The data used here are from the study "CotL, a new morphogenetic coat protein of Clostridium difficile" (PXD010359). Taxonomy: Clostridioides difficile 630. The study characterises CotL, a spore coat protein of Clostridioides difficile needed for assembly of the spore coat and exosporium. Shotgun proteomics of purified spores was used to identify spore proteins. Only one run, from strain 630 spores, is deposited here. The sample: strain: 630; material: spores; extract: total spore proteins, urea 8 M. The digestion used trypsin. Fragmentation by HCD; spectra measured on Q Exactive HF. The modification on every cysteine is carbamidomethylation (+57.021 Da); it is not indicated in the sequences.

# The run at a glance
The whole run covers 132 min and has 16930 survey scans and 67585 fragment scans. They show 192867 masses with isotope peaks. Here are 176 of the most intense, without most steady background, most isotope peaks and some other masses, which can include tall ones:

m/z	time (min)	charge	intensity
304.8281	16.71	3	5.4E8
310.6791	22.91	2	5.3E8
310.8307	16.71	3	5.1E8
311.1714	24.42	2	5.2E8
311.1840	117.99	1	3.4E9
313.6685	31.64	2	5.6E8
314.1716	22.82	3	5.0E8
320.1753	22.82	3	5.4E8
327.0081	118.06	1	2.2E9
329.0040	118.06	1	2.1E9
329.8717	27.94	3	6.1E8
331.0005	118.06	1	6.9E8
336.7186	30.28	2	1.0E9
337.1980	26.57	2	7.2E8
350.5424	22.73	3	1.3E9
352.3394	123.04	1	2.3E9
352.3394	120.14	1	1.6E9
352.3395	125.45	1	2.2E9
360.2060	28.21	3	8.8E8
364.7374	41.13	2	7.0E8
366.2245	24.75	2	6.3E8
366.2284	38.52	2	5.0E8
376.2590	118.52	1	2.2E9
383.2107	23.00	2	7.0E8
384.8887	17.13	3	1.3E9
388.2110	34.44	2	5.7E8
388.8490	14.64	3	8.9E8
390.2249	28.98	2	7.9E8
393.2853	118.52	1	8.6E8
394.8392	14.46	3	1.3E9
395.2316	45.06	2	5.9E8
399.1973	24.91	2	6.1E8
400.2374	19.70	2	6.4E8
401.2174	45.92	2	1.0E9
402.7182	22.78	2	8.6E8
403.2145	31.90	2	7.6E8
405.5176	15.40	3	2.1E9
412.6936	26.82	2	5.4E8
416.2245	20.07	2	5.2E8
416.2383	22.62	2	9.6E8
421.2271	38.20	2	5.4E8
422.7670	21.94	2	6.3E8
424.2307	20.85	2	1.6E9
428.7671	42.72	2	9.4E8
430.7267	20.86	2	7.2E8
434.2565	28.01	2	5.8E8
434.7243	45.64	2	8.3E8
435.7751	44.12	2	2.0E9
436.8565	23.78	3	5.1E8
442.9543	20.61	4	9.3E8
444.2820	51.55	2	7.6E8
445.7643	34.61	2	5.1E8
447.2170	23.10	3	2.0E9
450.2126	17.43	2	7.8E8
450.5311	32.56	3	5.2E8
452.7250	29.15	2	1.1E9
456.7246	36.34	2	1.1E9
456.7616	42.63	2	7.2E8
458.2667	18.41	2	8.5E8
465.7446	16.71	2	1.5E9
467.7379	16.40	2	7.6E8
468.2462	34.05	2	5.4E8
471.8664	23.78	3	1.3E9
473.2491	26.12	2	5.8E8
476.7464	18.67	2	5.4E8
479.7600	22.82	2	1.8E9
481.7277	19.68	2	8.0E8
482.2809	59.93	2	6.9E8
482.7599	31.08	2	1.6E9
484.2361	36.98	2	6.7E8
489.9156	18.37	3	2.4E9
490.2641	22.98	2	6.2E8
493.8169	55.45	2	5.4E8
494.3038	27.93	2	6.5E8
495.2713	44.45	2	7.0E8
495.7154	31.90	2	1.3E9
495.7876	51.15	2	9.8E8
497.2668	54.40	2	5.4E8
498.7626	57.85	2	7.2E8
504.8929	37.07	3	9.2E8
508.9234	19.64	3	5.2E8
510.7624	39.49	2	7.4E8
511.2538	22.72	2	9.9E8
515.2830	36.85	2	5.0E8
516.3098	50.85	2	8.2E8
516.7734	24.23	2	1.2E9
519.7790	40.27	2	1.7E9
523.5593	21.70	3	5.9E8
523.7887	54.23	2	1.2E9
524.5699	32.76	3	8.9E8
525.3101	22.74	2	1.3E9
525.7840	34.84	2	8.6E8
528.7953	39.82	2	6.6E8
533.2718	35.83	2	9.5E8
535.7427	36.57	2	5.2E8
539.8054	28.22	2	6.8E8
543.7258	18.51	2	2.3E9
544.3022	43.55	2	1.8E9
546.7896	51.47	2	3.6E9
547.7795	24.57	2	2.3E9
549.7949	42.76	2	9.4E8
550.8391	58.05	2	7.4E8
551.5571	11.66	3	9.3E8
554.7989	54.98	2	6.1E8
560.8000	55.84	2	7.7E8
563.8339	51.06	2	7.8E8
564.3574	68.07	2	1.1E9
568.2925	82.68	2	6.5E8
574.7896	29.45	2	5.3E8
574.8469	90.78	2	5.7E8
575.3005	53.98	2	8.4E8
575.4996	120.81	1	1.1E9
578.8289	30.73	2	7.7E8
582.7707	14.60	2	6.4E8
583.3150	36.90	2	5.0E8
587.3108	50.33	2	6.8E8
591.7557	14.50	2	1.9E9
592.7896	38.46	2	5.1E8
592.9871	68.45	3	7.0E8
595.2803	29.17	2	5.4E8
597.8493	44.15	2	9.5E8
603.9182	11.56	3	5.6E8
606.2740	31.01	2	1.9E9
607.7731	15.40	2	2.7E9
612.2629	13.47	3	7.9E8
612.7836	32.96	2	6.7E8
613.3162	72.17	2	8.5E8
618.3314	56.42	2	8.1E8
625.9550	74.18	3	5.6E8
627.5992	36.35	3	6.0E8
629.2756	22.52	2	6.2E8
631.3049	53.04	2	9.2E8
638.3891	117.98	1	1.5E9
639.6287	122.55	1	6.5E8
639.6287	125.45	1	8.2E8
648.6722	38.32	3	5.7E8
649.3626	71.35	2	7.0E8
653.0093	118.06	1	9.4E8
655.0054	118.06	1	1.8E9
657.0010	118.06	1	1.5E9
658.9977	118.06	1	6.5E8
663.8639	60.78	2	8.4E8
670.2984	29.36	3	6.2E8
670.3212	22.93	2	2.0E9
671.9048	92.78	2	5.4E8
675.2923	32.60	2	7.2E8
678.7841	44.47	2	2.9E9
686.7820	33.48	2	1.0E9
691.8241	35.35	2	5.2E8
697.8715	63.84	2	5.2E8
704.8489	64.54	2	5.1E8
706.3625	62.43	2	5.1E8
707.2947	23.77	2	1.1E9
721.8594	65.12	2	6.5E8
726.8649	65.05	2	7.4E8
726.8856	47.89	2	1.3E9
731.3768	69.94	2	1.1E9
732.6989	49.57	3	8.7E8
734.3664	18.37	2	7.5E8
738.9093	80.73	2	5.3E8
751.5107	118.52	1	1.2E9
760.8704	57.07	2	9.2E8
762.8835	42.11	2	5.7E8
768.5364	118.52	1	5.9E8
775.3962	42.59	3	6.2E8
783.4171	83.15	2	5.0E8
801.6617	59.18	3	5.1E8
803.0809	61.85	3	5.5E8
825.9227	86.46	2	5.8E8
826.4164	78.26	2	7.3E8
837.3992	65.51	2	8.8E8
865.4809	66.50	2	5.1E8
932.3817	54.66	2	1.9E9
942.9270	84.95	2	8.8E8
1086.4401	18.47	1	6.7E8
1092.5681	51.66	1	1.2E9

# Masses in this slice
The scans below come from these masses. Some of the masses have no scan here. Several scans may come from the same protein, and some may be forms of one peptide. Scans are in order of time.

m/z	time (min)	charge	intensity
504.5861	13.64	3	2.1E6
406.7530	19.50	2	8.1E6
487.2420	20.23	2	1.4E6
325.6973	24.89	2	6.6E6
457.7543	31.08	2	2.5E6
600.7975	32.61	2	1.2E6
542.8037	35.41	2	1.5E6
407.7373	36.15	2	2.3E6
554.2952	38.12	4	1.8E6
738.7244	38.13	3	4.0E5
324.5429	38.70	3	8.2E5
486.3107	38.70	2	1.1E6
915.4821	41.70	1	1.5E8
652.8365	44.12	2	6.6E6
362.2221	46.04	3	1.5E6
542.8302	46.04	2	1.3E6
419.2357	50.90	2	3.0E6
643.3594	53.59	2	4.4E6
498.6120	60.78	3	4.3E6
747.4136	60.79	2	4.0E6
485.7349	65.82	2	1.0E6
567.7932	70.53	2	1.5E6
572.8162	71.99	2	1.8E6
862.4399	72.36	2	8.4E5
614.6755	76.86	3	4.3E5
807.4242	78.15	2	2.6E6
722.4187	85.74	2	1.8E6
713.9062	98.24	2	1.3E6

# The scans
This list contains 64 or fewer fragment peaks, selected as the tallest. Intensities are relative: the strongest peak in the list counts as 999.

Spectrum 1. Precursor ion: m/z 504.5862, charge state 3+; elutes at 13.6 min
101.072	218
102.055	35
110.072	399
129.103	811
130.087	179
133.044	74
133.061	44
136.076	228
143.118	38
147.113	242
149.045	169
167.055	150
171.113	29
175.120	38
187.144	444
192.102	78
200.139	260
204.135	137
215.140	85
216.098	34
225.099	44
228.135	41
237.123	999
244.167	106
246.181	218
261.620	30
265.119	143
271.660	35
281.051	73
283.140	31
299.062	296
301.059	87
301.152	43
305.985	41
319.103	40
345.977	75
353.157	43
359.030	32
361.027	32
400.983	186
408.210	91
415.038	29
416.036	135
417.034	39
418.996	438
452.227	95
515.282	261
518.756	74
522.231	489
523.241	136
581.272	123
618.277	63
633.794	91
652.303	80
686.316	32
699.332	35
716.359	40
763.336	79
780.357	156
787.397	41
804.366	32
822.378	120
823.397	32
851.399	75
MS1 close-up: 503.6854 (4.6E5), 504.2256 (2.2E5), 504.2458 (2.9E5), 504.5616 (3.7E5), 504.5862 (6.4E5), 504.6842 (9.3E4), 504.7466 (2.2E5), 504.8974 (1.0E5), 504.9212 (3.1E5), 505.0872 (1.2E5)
Plausible peptides:
#1 HSQVEAQQKDDVK 99%
Source protein: Stage 0 sporulation protein A homolog (kdpE, Q187E0)
Interpreted peaks: 101.072 -> Q immonium | 102.055 -> E immonium | 110.072 -> H immonium | 129.103 -> y1-H2O | 130.087 -> y1-NH3 | 147.113 -> y1 | 225.099 -> b2 | 246.181 -> y2 | 353.157 -> b3 | 452.227 -> b4 | 518.756 -> b9 2+ | 581.272 -> b5 | 633.794 -> b11 2+ | 652.303 -> b6 | 763.336 -> b7-NH3 | 780.357 -> b7

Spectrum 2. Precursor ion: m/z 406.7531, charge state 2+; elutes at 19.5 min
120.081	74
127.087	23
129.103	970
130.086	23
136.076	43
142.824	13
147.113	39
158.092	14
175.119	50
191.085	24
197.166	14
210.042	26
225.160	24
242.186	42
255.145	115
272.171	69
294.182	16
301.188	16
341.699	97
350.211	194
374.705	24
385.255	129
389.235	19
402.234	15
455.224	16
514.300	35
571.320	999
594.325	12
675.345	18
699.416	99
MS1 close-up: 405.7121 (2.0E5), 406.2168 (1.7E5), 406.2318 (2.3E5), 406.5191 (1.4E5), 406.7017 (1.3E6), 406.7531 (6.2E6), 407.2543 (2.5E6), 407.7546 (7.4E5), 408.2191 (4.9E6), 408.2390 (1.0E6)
Plausible peptides:
#1 LKGEIPR 99%
Source protein: Elongation factor 4 (lepA, Q182F4)
Interpreted peaks: 158.092 -> y1-NH3 | 175.119 -> y1 | 225.160 -> b2-NH3 | 242.186 -> b2 | 255.145 -> y2-NH3 | 272.171 -> y2 | 341.699 -> y6-NH3 2+ | 350.211 -> y6 2+ | 385.255 -> y3 | 514.300 -> y4 | 571.320 -> y5 | 699.416 -> y6

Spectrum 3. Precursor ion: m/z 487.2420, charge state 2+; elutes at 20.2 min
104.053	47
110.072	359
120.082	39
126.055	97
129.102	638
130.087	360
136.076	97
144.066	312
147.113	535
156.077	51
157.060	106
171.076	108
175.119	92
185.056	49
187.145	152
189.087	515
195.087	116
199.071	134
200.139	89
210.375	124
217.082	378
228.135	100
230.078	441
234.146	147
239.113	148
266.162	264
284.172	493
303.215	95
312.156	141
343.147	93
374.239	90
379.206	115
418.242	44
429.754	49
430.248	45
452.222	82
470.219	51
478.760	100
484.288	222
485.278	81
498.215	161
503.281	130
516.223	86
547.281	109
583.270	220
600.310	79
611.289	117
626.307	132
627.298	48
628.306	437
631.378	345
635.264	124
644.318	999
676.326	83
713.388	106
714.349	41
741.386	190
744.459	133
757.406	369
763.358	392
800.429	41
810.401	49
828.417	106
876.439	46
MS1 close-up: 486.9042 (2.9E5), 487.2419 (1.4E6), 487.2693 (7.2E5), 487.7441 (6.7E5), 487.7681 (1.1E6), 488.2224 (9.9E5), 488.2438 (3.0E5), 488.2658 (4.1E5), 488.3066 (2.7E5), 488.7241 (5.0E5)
Plausible peptides:
#1 DTICSIHK 90%
Source protein: Fic/Doc-related protein (CD630_31550, Q184Z4)
Interpreted peaks: 110.072 -> H immonium | 129.102 -> y1-H2O | 130.087 -> y1-NH3 | 147.113 -> y1 | 189.087 -> a2 | 199.071 -> b2-H2O | 217.082 -> b2 | 266.162 -> y2-H2O | 284.172 -> y2 | 312.156 -> b3-H2O | 379.206 -> y6 2+ | 484.288 -> y4 | 498.215 -> internal CSIH | 626.307 -> y5-H2O | 627.298 -> y5-NH3 | 644.318 -> y5 | 757.406 -> y6
Probably mixed in: THGVGMISEEDRK, charge 3, m/z 486.90; its peaks: 239.113 -> b2 | 303.215 -> y2 | 418.242 -> y3 | 452.222 -> b5 | 547.281 -> y4 | 583.270 -> b6 | 676.326 -> y5 | 763.358 -> y6 | 876.439 -> y7

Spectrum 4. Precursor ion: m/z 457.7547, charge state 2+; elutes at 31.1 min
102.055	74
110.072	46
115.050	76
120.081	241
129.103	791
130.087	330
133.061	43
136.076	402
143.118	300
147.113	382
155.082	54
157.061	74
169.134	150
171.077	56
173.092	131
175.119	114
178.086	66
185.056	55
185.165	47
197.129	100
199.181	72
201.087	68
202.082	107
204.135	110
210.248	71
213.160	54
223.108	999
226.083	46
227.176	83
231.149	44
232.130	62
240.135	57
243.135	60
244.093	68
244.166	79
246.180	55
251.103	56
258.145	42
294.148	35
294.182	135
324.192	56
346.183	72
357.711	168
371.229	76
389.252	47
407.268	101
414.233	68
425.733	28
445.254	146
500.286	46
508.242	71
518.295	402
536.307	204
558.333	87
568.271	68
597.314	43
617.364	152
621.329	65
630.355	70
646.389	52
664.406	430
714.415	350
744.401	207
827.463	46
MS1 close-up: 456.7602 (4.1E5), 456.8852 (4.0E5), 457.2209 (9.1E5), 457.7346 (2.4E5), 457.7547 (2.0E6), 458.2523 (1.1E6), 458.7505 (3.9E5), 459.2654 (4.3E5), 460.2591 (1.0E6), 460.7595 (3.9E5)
Plausible peptides:
#1 SYKELFK 99%
Source protein: Fic/Doc-related protein (CD630_31550, Q184Z4)
Interpreted peaks: 102.055 -> E immonium | 120.081 -> F immonium | 129.103 -> y1-H2O | 130.087 -> y1-NH3 | 136.076 -> Y immonium | 147.113 -> y1 | 223.108 -> a2 | 240.135 -> internal KE-H2O | 243.135 -> internal EL | 251.103 -> b2 | 258.145 -> internal KE | 294.182 -> y2 | 324.192 -> y5-NH3 2+ | 371.229 -> internal KEL | 407.268 -> y3 | 414.233 -> y6 2+ | 508.242 -> b4 | 518.295 -> y4-H2O | 536.307 -> y4 | 621.329 -> b5 | 646.389 -> y5-H2O | 664.406 -> y5 | 827.463 -> y6

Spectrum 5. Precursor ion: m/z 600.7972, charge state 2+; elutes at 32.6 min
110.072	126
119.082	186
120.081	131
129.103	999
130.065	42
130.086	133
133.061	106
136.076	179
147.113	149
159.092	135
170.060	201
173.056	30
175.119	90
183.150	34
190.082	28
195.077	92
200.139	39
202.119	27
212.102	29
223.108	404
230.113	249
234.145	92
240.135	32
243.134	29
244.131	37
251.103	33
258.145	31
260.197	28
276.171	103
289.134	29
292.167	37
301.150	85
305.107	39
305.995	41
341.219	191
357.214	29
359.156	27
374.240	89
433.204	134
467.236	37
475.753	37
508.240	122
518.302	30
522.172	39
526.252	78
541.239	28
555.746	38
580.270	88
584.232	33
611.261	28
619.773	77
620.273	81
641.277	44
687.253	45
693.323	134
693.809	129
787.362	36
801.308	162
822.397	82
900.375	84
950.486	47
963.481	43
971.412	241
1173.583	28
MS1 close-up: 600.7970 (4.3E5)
Relative to scan 4, the neutral mass is about 286.08 Da heavier. Shared peaks include that scan's b2 and b4. Shifted by that mass: scan 4's y1 to 433.204 (y4 here), y2 to 580.270 (y5 here), y4 to 822.397 (y7 here), y5 to 950.486 (y8 here).
Plausible peptides:
#1 SYKELFKN[Deamidated]GN 98%
Source protein: Fic/Doc-related protein (CD630_31550, Q184Z4)
Interpreted peaks: 120.081 -> F immonium | 133.061 -> y1 | 136.076 -> Y immonium | 173.056 -> y2-NH3 | 190.082 -> y2 | 223.108 -> a2 | 251.103 -> b2 | 301.150 -> internal KN[Deamidated]G | 305.107 -> y3 | 433.204 -> y4 | 467.236 -> y8-NH3 2+ | 475.753 -> y8 2+ | 508.240 -> b4 | 526.252 -> b9-NH3 2+ | 580.270 -> y5 | 822.397 -> y7 | 950.486 -> y8

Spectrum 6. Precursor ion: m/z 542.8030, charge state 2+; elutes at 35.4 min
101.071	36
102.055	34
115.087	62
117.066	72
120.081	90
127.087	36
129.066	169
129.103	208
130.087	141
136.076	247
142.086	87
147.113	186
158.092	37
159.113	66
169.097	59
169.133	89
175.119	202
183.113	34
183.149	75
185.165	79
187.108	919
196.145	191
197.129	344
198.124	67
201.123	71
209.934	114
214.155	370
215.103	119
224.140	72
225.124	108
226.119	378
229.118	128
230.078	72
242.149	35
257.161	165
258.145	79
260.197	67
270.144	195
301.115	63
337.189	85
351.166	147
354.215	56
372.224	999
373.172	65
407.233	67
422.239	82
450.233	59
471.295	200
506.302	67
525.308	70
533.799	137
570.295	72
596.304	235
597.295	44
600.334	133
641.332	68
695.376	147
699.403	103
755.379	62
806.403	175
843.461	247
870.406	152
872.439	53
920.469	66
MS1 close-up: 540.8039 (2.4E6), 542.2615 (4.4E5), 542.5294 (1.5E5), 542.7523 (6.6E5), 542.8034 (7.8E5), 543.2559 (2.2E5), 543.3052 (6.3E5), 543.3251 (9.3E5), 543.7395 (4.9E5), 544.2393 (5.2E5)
Plausible peptides:
#1 QIGSVEVPQK 99%
Source protein: Elongation factor 4 (lepA, Q182F4)
Interpreted peaks: 101.071 -> a1 | 102.055 -> E immonium | 129.103 -> y1-H2O | 130.087 -> y1-NH3 | 147.113 -> y1 | 214.155 -> a2 | 224.140 -> b2-H2O | 225.124 -> b2-NH3 | 242.149 -> b2 | 257.161 -> y2-H2O | 258.145 -> y2-NH3 | 354.215 -> y3-H2O | 372.224 -> y3 | 373.172 -> internal GSVE | 422.239 -> y8 2+ | 471.295 -> y4 | 533.799 -> precursor-H2O 2+ | 596.304 -> b6-H2O | 597.295 -> b6-NH3 | 600.334 -> y5 | 695.376 -> b7-H2O | 699.403 -> y6 | 843.461 -> y8 | 920.469 -> b9-H2O
Probably mixed in: DVDNAYM[Oxidation]IK, charge 2, m/z 542.75; its peaks: 215.103 -> b2 | 260.197 -> y2 | 407.233 -> y3 | 570.295 -> y4 | 641.332 -> y5 | 755.379 -> y6 | 870.406 -> y7

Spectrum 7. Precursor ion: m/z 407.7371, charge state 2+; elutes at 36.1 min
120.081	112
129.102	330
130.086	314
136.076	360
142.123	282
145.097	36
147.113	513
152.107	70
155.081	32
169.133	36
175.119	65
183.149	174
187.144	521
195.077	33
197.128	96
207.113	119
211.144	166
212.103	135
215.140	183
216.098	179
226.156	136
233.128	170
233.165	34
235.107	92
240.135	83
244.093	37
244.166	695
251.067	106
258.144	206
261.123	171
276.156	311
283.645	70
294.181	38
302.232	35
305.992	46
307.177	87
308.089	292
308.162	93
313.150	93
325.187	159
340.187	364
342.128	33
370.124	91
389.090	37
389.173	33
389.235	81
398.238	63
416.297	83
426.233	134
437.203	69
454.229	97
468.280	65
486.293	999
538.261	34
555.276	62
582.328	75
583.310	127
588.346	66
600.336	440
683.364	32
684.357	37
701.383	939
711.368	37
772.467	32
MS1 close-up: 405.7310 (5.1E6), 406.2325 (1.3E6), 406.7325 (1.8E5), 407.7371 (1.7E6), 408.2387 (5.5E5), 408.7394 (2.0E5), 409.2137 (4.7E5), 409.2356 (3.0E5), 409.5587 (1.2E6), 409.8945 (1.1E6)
Plausible peptides:
#1 ITNPLEK 99%
Source protein: Fic/Doc-related protein (CD630_31550, Q184Z4)
Interpreted peaks: 129.102 -> y1-H2O | 130.086 -> y1-NH3 | 147.113 -> y1 | 183.149 -> internal PL-CO | 187.144 -> a2 | 197.128 -> b2-H2O | 211.144 -> internal PL | 212.103 -> internal NP | 215.140 -> b2 | 216.098 -> internal TN | 258.144 -> y2-H2O | 276.156 -> y2 | 313.150 -> internal TNP | 325.187 -> internal NPL | 340.187 -> internal PLE | 398.238 -> a4 | 426.233 -> b4 | 454.229 -> internal NPLE | 468.280 -> y4-H2O | 486.293 -> y4 | 582.328 -> y5-H2O | 583.310 -> y5-NH3 | 600.336 -> y5 | 684.357 -> y6-NH3 | 701.383 -> y6

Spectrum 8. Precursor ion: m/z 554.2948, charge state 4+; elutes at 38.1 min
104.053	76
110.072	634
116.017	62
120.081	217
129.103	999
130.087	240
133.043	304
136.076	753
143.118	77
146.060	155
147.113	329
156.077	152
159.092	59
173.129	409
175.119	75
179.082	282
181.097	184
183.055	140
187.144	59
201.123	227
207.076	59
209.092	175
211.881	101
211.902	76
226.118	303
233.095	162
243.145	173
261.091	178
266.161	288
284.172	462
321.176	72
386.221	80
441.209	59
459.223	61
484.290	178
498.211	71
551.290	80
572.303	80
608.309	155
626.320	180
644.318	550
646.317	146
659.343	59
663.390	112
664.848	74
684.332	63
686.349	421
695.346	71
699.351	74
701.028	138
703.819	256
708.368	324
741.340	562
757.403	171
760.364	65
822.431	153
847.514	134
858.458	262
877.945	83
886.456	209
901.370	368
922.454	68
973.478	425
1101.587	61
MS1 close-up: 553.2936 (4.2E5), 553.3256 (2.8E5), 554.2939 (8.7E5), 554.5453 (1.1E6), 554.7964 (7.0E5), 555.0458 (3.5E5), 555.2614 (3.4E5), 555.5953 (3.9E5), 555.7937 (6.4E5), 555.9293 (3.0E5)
Compared with scan 3, this peptide measures about 1240.68 Da heavier. The peaks in common include scan 3's y1, y2, y4, y5 and y6.
Plausible peptides:
#1 LSNKENLSLNKDTICSIHK 99%
Source protein: Fic/Doc-related protein (CD630_31550, Q184Z4)
Interpreted peaks: 110.072 -> H immonium | 129.103 -> y1-H2O | 130.087 -> y1-NH3 | 133.043 -> C(cam) immonium | 147.113 -> y1 | 173.129 -> a2 | 201.123 -> b2 | 243.145 -> internal NK | 266.161 -> y2-H2O | 284.172 -> y2 | 459.223 -> internal SNKE | 484.290 -> y4 | 498.211 -> internal CSIH | 551.290 -> y9 2+ | 572.303 -> b5 | 608.309 -> y10 2+ | 644.318 -> y5 | 664.848 -> y11 2+ | 686.349 -> b6 | 701.028 -> y18 3+ | 708.368 -> y12 2+ | 757.403 -> y6 | 858.458 -> y7 | 877.945 -> y15-NH3 2+ | 886.456 -> b8 | 973.478 -> y8

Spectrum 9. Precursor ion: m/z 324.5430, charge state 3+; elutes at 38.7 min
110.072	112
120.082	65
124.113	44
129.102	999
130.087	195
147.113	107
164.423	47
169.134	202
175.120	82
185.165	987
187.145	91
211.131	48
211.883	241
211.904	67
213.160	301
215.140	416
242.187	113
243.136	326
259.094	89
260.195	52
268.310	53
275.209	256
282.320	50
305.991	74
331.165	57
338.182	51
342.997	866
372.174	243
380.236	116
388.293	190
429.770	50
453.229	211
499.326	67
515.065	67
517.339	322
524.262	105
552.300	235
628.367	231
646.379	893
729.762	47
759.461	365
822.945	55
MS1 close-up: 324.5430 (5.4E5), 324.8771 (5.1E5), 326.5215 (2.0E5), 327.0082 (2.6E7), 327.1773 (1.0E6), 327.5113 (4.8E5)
Plausible peptides:
#1 IVLEELKK 99%
Source protein: Phosphopantetheine adenylyltransferase (coaD, Q182P5)
Interpreted peaks: 129.102 -> y1-H2O | 130.087 -> y1-NH3 | 147.113 -> y1 | 185.165 -> a2 | 213.160 -> b2 | 215.140 -> internal LE-CO | 242.187 -> internal LK | 243.136 -> internal LE | 259.094 -> internal EE | 275.209 -> y2 | 380.236 -> y6 2+ | 388.293 -> y3 | 429.770 -> y7 2+ | 499.326 -> y4-H2O | 517.339 -> y4 | 628.367 -> y5-H2O | 646.379 -> y5 | 759.461 -> y6

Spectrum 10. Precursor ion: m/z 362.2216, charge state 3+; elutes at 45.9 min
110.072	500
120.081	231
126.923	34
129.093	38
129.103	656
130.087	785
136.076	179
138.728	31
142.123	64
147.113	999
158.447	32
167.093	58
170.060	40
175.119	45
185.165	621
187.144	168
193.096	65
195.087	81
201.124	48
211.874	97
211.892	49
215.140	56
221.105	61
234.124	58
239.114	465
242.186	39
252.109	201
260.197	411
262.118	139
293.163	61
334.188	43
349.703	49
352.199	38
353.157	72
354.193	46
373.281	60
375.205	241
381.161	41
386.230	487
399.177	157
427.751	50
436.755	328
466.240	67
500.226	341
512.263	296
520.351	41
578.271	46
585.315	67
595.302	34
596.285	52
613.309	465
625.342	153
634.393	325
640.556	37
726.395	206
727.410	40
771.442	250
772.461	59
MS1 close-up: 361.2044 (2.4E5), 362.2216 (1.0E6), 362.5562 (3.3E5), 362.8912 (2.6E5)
Plausible peptides:
#1 VLTHNFIIK 99%
Source protein: Stage 0 sporulation protein A homolog (kdpE, Q187E0)
Interpreted peaks: 110.072 -> H immonium | 120.081 -> F immonium | 129.103 -> y1-H2O | 130.087 -> y1-NH3 | 147.113 -> y1 | 185.165 -> a2 | 187.144 -> y3 2+ | 215.140 -> internal LT | 221.105 -> internal TH-H2O | 234.124 -> internal NF-CO | 239.114 -> internal TH | 242.186 -> y2-H2O | 252.109 -> internal HN | 260.197 -> y2 | 262.118 -> internal NF | 334.188 -> internal LTH-H2O | 352.199 -> internal LTH | 353.157 -> internal THN | 373.281 -> y3 | 375.205 -> internal NFI | 386.230 -> y6 2+ | 399.177 -> internal HNF | 427.751 -> y7-H2O 2+ | 436.755 -> y7 2+ | 466.240 -> internal LTHN | 500.226 -> internal THNF | 512.263 -> internal HNFI | 520.351 -> y4 | 634.393 -> y5

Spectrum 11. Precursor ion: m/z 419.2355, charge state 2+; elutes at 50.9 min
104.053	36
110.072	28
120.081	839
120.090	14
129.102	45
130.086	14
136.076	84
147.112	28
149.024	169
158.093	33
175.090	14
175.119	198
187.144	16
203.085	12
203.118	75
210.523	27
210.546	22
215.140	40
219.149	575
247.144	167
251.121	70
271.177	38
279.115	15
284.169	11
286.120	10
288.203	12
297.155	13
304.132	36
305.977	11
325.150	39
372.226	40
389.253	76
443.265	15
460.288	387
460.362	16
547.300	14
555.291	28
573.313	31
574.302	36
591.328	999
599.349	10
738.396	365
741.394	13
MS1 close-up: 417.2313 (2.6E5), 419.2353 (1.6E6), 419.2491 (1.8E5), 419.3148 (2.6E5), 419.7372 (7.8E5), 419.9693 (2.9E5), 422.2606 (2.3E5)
Plausible peptides:
#1 VFMATLR 99%
Source protein: Stage 0 sporulation protein A homolog (kdpE, Q187E0)
Interpreted peaks: 104.053 -> M immonium | 120.081 -> F immonium | 158.093 -> y1-NH3 | 175.090 -> internal MA-CO | 175.119 -> y1 | 187.144 -> internal TL-CO | 203.085 -> internal MA | 215.140 -> internal TL | 219.149 -> a2 | 247.144 -> b2 | 251.121 -> internal FM-CO | 271.177 -> y2-NH3 | 279.115 -> internal FM | 286.120 -> internal MAT-H2O | 288.203 -> y2 | 304.132 -> internal MAT | 372.226 -> y3-NH3 | 389.253 -> y3 | 443.265 -> y4-NH3 | 460.288 -> y4 | 573.313 -> y5-H2O | 574.302 -> y5-NH3 | 591.328 -> y5 | 738.396 -> y6

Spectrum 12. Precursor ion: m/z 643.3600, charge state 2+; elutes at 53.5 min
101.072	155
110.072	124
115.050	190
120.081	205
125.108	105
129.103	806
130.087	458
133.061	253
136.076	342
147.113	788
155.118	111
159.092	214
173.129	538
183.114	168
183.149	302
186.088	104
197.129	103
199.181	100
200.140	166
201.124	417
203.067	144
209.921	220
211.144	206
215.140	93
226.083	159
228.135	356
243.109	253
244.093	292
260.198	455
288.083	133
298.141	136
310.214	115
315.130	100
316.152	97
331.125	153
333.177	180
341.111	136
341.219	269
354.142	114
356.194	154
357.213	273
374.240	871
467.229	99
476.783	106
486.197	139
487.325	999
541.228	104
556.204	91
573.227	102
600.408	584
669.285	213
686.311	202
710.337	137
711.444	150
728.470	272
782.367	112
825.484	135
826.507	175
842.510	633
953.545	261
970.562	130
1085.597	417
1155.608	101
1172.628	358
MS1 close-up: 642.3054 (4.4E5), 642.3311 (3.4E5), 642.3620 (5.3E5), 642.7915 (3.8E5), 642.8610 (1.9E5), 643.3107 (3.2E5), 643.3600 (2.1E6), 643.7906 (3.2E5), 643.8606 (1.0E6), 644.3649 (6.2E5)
Plausible peptides:
#1 LSDQNQILNIK 99%
Source protein: Fic/Doc-related protein (CD630_31550, Q184Z4)
Interpreted peaks: 101.072 -> Q immonium | 129.103 -> y1-H2O | 130.087 -> y1-NH3 | 147.113 -> y1 | 173.129 -> a2 | 183.114 -> b2-H2O | 200.140 -> internal LN-CO | 201.124 -> b2 | 203.067 -> internal SD | 228.135 -> internal LN | 243.109 -> internal QN | 244.093 -> internal DQ | 260.198 -> y2 | 298.141 -> b3-H2O | 316.152 -> b3 | 331.125 -> internal SDQ | 341.219 -> internal ILN | 356.194 -> internal NQI | 357.213 -> y3-NH3 | 374.240 -> y3 | 486.197 -> internal DQNQ | 487.325 -> y4 | 541.228 -> b5-NH3 | 600.408 -> y5 | 669.285 -> b6-NH3 | 686.311 -> b6 | 711.444 -> y6-NH3 | 728.470 -> y6 | 782.367 -> b7-NH3 | 825.484 -> y7-NH3 | 842.510 -> y7 | 953.545 -> y8-NH3 | 970.562 -> y8 | 1085.597 -> y9 | 1155.608 -> y10-NH3 | 1172.628 -> y10

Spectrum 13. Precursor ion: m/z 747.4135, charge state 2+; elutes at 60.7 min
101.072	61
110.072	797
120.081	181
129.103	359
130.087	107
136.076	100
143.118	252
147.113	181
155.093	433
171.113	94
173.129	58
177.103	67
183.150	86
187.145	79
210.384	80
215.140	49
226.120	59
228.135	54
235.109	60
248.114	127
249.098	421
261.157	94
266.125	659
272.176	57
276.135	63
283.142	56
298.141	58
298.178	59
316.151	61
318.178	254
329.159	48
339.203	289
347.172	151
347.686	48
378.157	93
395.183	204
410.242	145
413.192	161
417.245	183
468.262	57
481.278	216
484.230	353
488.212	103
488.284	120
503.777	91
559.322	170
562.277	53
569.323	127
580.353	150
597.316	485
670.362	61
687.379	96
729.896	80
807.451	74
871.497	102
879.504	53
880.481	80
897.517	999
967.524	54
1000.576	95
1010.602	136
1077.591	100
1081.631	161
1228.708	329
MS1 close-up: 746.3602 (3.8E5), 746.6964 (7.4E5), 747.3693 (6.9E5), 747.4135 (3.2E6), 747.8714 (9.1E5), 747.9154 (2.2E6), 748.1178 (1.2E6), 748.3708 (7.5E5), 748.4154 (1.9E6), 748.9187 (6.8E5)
Plausible peptides:
#1 HQFAIPIQAAVGNK 99%
Source protein: Elongation factor 4 (lepA, Q182F4)
Interpreted peaks: 101.072 -> Q immonium | 110.072 -> H immonium | 120.081 -> F immonium | 129.103 -> y1-H2O | 130.087 -> y1-NH3 | 143.118 -> internal AV-CO | 147.113 -> y1 | 171.113 -> internal AV | 228.135 -> internal AVG | 248.114 -> b2-H2O | 249.098 -> b2-NH3 | 261.157 -> y2 | 266.125 -> b2 | 276.135 -> internal QF | 318.178 -> y3 | 339.203 -> internal PIQ | 347.172 -> internal QFA | 395.183 -> b3-H2O | 410.242 -> internal PIQA | 413.192 -> b3 | 417.245 -> y4 | 468.262 -> b8 2+ | 481.278 -> internal PIQAA | 484.230 -> b4 | 488.284 -> y5 | 503.777 -> b9 2+ | 559.322 -> y6 | 569.323 -> a5 | 597.316 -> b5 | 670.362 -> y7-NH3 | 687.379 -> y7 | 807.451 -> b7 | 880.481 -> y9-NH3 | 897.517 -> y9 | 1010.602 -> y10 | 1077.591 -> b10 | 1081.631 -> y11 | 1228.708 -> y12

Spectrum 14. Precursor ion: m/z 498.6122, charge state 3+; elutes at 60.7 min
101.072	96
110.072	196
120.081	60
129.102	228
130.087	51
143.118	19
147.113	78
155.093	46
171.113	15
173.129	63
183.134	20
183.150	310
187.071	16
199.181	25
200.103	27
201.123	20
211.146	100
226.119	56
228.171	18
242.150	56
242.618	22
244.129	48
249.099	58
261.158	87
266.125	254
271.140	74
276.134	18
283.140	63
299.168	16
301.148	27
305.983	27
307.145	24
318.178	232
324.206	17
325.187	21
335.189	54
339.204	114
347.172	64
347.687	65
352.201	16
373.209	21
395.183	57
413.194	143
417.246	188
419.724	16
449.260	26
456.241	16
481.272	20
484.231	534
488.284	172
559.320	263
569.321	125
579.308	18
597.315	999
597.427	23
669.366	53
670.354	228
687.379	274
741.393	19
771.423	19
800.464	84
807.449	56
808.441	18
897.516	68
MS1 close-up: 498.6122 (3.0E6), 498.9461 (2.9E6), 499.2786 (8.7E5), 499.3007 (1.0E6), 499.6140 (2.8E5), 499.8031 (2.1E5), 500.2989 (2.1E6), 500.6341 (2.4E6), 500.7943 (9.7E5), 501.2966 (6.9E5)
Same neutral mass as scan 13, at another charge and at about the same time. The peaks in common include that scan's y1, y2, y3, y4, y5, y6, y7 and y9.
Plausible peptides:
#1 HQFAIPIQAAVGNK 99%
Source protein: Elongation factor 4 (lepA, Q182F4)
Interpreted peaks: 101.072 -> Q immonium | 110.072 -> H immonium | 120.081 -> F immonium | 129.102 -> y1-H2O | 130.087 -> y1-NH3 | 143.118 -> internal AV-CO | 147.113 -> y1 | 171.113 -> internal AV | 183.150 -> internal IP-CO | 200.103 -> internal QA | 211.146 -> internal IP | 242.150 -> internal IQ | 242.618 -> b4 2+ | 244.129 -> y2-NH3 | 249.099 -> b2-NH3 | 261.158 -> y2 | 266.125 -> b2 | 271.140 -> internal QAA | 276.134 -> internal QF | 301.148 -> y3-NH3 | 318.178 -> y3 | 339.204 -> internal PIQ | 347.172 -> internal QFA | 347.687 -> b6 2+ | 395.183 -> b3-H2O | 413.194 -> b3 | 417.246 -> y4 | 449.260 -> y9 2+ | 484.231 -> b4 | 488.284 -> y5 | 559.320 -> y6 | 569.321 -> a5 | 579.308 -> b5-H2O | 597.315 -> b5 | 670.354 -> y7-NH3 | 687.379 -> y7 | 800.464 -> y8 | 807.449 -> b7 | 897.516 -> y9

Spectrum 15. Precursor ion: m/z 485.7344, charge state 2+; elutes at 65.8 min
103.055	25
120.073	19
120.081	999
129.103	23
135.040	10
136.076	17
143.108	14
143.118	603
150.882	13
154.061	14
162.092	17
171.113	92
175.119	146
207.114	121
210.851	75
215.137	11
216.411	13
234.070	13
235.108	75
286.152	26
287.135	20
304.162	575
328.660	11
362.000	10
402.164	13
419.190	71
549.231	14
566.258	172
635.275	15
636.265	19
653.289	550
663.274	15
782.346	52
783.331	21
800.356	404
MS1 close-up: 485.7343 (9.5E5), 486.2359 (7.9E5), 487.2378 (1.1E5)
Plausible peptides:
#1 GLFSFDER 99%
Source protein: Phosphopantetheine adenylyltransferase (coaD, Q182P5)
Interpreted peaks: 120.081 -> F immonium | 143.118 -> a2 | 171.113 -> b2 | 175.119 -> y1 | 207.114 -> internal FS-CO | 235.108 -> internal FS | 286.152 -> y2-H2O | 287.135 -> y2-NH3 | 304.162 -> y2 | 402.164 -> y3-NH3 | 419.190 -> y3 | 549.231 -> y4-NH3 | 566.258 -> y4 | 635.275 -> y5-H2O | 636.265 -> y5-NH3 | 653.289 -> y5 | 782.346 -> y6-H2O | 783.331 -> y6-NH3 | 800.356 -> y6

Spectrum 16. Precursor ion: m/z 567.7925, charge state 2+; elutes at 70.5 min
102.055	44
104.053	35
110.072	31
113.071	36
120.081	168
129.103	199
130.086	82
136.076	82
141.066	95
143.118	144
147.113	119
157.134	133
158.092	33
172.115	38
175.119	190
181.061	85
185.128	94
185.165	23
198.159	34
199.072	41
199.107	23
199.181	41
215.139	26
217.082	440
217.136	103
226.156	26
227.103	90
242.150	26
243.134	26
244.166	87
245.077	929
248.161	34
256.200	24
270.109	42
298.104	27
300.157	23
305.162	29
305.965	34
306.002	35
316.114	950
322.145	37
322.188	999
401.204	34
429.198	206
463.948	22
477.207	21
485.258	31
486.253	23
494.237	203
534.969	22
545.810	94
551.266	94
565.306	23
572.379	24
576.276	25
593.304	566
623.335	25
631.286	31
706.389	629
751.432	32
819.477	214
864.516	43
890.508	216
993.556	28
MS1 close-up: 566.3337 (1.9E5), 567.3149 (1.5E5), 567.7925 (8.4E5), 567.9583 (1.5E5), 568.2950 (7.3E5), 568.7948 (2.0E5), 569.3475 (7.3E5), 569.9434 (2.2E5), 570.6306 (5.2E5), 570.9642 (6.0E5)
Plausible peptides:
#1 DEALIVGDFR 99%
Source protein: Fic/Doc-related protein (CD630_31550, Q184Z4)
Interpreted peaks: 102.055 -> E immonium | 120.081 -> F immonium | 157.134 -> internal AL-CO | 158.092 -> y1-NH3 | 175.119 -> y1 | 185.128 -> internal AL | 217.082 -> a2 | 245.077 -> b2 | 298.104 -> b3-H2O | 305.162 -> y2-NH3 | 316.114 -> b3 | 322.188 -> y2 | 401.204 -> a4 | 429.198 -> b4 | 477.207 -> y4-NH3 | 494.237 -> y4 | 576.276 -> y5-NH3 | 593.304 -> y5 | 623.335 -> b6-H2O | 706.389 -> y6 | 819.477 -> y7 | 890.508 -> y8

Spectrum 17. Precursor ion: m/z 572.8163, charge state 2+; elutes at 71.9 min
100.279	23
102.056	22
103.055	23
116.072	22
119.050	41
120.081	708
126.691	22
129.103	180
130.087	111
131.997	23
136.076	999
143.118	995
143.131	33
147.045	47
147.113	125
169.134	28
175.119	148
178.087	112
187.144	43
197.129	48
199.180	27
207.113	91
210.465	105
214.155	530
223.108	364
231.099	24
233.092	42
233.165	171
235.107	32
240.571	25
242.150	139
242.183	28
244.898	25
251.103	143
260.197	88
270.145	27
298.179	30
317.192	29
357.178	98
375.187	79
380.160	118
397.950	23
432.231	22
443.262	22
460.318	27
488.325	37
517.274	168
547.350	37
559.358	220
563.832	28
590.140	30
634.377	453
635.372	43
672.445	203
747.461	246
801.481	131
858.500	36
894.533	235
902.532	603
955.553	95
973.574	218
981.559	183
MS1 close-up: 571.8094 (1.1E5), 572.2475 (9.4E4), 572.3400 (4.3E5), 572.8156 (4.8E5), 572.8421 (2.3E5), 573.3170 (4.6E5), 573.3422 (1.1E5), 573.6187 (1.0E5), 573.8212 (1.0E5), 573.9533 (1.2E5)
Plausible peptides:
#1 YSFISSSLIK 99%
Source protein: Phosphopantetheine adenylyltransferase (coaD, Q182P5)
Interpreted peaks: 120.081 -> F immonium | 129.103 -> y1-H2O | 130.087 -> y1-NH3 | 136.076 -> Y immonium | 147.113 -> y1 | 207.113 -> internal SF-CO | 223.108 -> a2 | 233.092 -> b2-H2O | 235.107 -> internal SF | 251.103 -> b2 | 260.197 -> y2 | 375.187 -> internal ISSS | 380.160 -> b3-H2O | 460.318 -> y4 | 547.350 -> y5 | 634.377 -> y6 | 747.461 -> y7 | 894.533 -> y8 | 981.559 -> y9

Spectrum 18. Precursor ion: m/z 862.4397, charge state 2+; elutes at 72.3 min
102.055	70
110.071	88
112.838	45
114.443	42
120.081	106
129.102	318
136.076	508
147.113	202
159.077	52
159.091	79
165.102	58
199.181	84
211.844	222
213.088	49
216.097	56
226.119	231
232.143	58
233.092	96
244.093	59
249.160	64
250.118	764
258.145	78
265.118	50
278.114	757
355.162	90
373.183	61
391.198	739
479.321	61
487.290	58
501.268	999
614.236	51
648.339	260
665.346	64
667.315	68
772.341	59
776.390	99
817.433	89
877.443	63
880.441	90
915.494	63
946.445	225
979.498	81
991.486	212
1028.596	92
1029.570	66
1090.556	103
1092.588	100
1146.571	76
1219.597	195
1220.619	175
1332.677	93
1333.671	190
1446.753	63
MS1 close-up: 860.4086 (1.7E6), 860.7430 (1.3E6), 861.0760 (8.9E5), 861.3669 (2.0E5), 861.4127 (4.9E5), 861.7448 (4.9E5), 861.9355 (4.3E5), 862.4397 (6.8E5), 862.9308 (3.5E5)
Plausible peptides: none found

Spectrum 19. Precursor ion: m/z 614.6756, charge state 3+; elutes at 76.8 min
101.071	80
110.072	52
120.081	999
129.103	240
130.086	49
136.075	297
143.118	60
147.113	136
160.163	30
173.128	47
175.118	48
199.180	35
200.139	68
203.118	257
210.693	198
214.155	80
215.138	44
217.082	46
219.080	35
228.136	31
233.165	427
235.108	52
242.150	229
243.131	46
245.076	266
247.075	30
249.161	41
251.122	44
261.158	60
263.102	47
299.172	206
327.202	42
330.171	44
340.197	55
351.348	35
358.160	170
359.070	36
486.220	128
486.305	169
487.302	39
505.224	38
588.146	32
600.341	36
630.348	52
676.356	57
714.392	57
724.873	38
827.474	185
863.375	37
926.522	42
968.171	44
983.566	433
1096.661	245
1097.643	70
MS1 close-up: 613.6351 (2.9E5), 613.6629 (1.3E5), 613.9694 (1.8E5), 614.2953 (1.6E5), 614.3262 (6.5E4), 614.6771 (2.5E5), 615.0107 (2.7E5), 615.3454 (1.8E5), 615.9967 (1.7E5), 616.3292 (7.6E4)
Plausible peptides:
#1 LFDELQIGVLNNPNKK 99%
Source protein: Phosphopantetheine adenylyltransferase (coaD, Q182P5)
Interpreted peaks: 101.071 -> Q immonium | 120.081 -> F immonium | 129.103 -> y1-H2O | 130.086 -> y1-NH3 | 147.113 -> y1 | 200.139 -> internal LN-CO | 214.155 -> internal LQ-CO | 217.082 -> internal DE-CO | 228.136 -> internal LN | 233.165 -> a2 | 235.108 -> internal FD-CO | 242.150 -> internal LQ | 245.076 -> internal DE | 261.158 -> b2 | 263.102 -> internal FD | 299.172 -> internal QIG | 327.202 -> internal VLN | 340.197 -> internal PNK | 358.160 -> internal DEL | 486.220 -> internal DELQ | 486.305 -> y4 | 505.224 -> b4 | 600.341 -> y5 | 714.392 -> y6 | 827.474 -> y7 | 983.566 -> y9 | 1096.661 -> y10

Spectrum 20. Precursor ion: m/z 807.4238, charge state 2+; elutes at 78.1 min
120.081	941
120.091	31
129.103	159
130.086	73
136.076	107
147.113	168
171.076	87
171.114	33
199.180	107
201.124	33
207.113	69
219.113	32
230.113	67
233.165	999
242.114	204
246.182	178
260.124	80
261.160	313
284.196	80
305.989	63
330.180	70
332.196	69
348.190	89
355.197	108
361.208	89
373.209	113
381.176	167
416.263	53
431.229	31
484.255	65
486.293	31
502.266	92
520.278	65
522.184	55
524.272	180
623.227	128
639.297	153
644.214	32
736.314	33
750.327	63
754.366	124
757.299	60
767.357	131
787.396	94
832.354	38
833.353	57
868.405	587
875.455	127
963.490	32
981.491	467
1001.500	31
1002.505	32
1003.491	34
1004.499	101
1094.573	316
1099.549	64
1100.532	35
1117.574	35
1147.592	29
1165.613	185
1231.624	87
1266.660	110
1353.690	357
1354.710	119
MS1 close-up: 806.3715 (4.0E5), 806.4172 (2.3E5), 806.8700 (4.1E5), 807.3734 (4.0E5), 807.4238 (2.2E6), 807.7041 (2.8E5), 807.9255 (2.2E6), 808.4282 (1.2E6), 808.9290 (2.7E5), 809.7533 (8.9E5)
Plausible peptides:
#1 FISTALLTQDYDVK 99%
Source protein: Stage 0 sporulation protein A homolog (kdpE, Q187E0)
Interpreted peaks: 120.081 -> F immonium | 129.103 -> y1-H2O | 130.086 -> y1-NH3 | 136.076 -> Y immonium | 147.113 -> y1 | 201.124 -> internal IS | 230.113 -> internal TQ | 233.165 -> a2 | 242.114 -> internal STA-H2O | 246.182 -> y2 | 260.124 -> internal STA | 261.160 -> b2 | 330.180 -> b3-H2O | 348.190 -> b3 | 361.208 -> y3 | 373.209 -> internal ISTA | 431.229 -> b4-H2O | 502.266 -> b5-H2O | 520.278 -> b5 | 522.184 -> internal QDYD | 524.272 -> y4 | 639.297 -> y5 | 750.327 -> y6-NH3 | 767.357 -> y6 | 868.405 -> y7 | 981.491 -> y8 | 1094.573 -> y9 | 1147.592 -> y10-H2O | 1165.613 -> y10 | 1266.660 -> y11 | 1353.690 -> y12

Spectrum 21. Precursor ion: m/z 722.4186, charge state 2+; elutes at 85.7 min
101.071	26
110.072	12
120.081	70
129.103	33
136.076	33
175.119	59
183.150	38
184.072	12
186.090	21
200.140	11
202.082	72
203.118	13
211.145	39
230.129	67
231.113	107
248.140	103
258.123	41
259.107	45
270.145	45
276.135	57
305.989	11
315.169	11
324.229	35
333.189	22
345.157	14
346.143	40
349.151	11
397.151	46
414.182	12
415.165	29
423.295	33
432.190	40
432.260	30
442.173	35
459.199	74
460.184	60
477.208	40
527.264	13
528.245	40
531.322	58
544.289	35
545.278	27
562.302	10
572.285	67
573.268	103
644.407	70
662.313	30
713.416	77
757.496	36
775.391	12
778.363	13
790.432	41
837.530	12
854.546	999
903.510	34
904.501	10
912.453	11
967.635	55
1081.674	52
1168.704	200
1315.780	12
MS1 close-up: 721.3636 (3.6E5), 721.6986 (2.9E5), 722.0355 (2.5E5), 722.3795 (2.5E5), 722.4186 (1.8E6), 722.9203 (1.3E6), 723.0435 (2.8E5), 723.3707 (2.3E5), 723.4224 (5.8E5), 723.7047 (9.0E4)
Plausible peptides:
#1 QFSNIPIIVVSAR 99%
Source protein: Stage 0 sporulation protein A homolog (kdpE, Q187E0)
Interpreted peaks: 101.071 -> a1 | 120.081 -> F immonium | 175.119 -> y1 | 183.150 -> internal IP-CO | 184.072 -> internal SN-H2O | 202.082 -> internal SN | 211.145 -> internal IP | 248.140 -> a2 | 258.123 -> b2-H2O | 259.107 -> b2-NH3 | 276.135 -> b2 | 315.169 -> internal SNI | 324.229 -> internal IPI | 333.189 -> y3 | 345.157 -> b3-H2O | 346.143 -> b3-NH3 | 349.151 -> internal FSN | 423.295 -> internal PIIV | 432.260 -> y4 | 459.199 -> b4-H2O | 460.184 -> b4-NH3 | 477.208 -> b4 | 531.322 -> y5 | 572.285 -> b5-H2O | 573.268 -> b5-NH3 | 644.407 -> y6 | 713.416 -> precursor-H2O 2+ | 757.496 -> y7 | 837.530 -> y8-NH3 | 854.546 -> y8 | 967.635 -> y9 | 1081.674 -> y10 | 1168.704 -> y11 | 1315.780 -> y12

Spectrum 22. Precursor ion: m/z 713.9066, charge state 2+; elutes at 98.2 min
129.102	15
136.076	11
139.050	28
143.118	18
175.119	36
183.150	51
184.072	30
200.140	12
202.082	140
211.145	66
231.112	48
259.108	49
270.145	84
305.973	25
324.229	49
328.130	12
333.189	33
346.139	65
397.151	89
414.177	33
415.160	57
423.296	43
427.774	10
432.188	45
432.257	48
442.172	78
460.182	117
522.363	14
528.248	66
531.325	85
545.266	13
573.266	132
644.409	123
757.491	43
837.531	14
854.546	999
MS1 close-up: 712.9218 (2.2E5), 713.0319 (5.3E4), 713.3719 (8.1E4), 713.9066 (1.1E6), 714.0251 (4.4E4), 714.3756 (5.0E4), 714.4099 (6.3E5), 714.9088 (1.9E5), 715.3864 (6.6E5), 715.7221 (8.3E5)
Relative to scan 21, the neutral mass is about 17.02 Da lighter. Recurring here: that scan's y1, y3, y4, y5, y6, y7 and y8. Moved by the same mass: that scan's b2 to 259.108, b4 to 460.182.
Plausible peptides:
#1 [Gln->pyro-Glu]-QFSNIPIIVVSAR 99%
Source protein: Stage 0 sporulation protein A homolog (kdpE, Q187E0)
Interpreted peaks: 175.119 -> y1 | 183.150 -> internal IP-CO | 184.072 -> internal SN-H2O | 202.082 -> internal SN | 211.145 -> internal IP | 231.112 -> a2 | 259.108 -> b2 | 324.229 -> internal IPI | 328.130 -> b3-H2O | 333.189 -> y3 | 346.139 -> b3 | 423.296 -> internal PIIV | 427.774 -> y8 2+ | 432.188 -> a4 | 432.257 -> y4 | 442.172 -> b4-H2O | 460.182 -> b4 | 522.363 -> internal PIIVV | 531.325 -> y5 | 573.266 -> b5 | 644.409 -> y6 | 757.491 -> y7 | 854.546 -> y8

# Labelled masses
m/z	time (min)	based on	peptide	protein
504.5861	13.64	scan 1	HSQVEAQQKDDVK	kdpE
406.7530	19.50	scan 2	LKGEIPR	lepA
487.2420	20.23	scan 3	DTICSIHK	Fic/Doc-related protein (Q184Z4)
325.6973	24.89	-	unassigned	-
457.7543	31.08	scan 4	SYKELFK	Fic/Doc-related protein (Q184Z4)
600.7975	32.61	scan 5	SYKELFKN[Deamidated]GN	Fic/Doc-related protein (Q184Z4)
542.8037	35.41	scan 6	QIGSVEVPQK	lepA
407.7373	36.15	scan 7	ITNPLEK	Fic/Doc-related protein (Q184Z4)
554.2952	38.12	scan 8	LSNKENLSLNKDTICSIHK	Fic/Doc-related protein (Q184Z4)
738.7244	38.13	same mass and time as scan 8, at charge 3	LSNKENLSLNKDTICSIHK	Fic/Doc-related protein (Q184Z4)
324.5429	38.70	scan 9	IVLEELKK	coaD
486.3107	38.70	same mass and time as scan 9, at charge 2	IVLEELKK	coaD
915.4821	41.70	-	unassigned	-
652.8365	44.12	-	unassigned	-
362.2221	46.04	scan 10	VLTHNFIIK	kdpE
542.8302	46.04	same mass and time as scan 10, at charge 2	VLTHNFIIK	kdpE
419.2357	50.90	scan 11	VFMATLR	kdpE
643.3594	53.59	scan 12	LSDQNQILNIK	Fic/Doc-related protein (Q184Z4)
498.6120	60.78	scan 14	HQFAIPIQAAVGNK	lepA
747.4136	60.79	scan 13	HQFAIPIQAAVGNK	lepA
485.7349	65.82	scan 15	GLFSFDER	coaD
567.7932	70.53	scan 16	DEALIVGDFR	Fic/Doc-related protein (Q184Z4)
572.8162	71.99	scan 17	YSFISSSLIK	coaD
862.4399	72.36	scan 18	unassigned	-
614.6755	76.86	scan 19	LFDELQIGVLNNPNKK	coaD
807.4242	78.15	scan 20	FISTALLTQDYDVK	kdpE
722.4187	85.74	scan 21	QFSNIPIIVVSAR	kdpE
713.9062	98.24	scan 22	[Gln->pyro-Glu]-QFSNIPIIVVSAR	kdpE

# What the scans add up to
- Scans 1, 10, 11, 20, 21 and 22: 5 peptides of Stage 0 sporulation protein A homolog (kdpE, Q187E0). These scans cover residues 18-31, 71-83, 120-132, 176-184 and 200-206 of its 232 residues.
- Scans 2, 6, 13 and 14: 3 peptides of Elongation factor 4 (lepA, Q182F4). These scans cover residues 520-540 and 582-591 of its 601 residues.
- Scans 3, 4, 5, 7, 8, 12 and 16: 7 peptides of Fic/Doc-related protein (CD630_31550, Q184Z4). These scans cover residues 67-77, 86-104, 109-118, 152-158 and 241-250 of its 250 residues.
- Scans 9, 15, 17 and 19: 4 peptides of Phosphopantetheine adenylyltransferase (coaD, Q182P5). These scans cover residues 31-54, 127-136 and 152-159 of its 165 residues.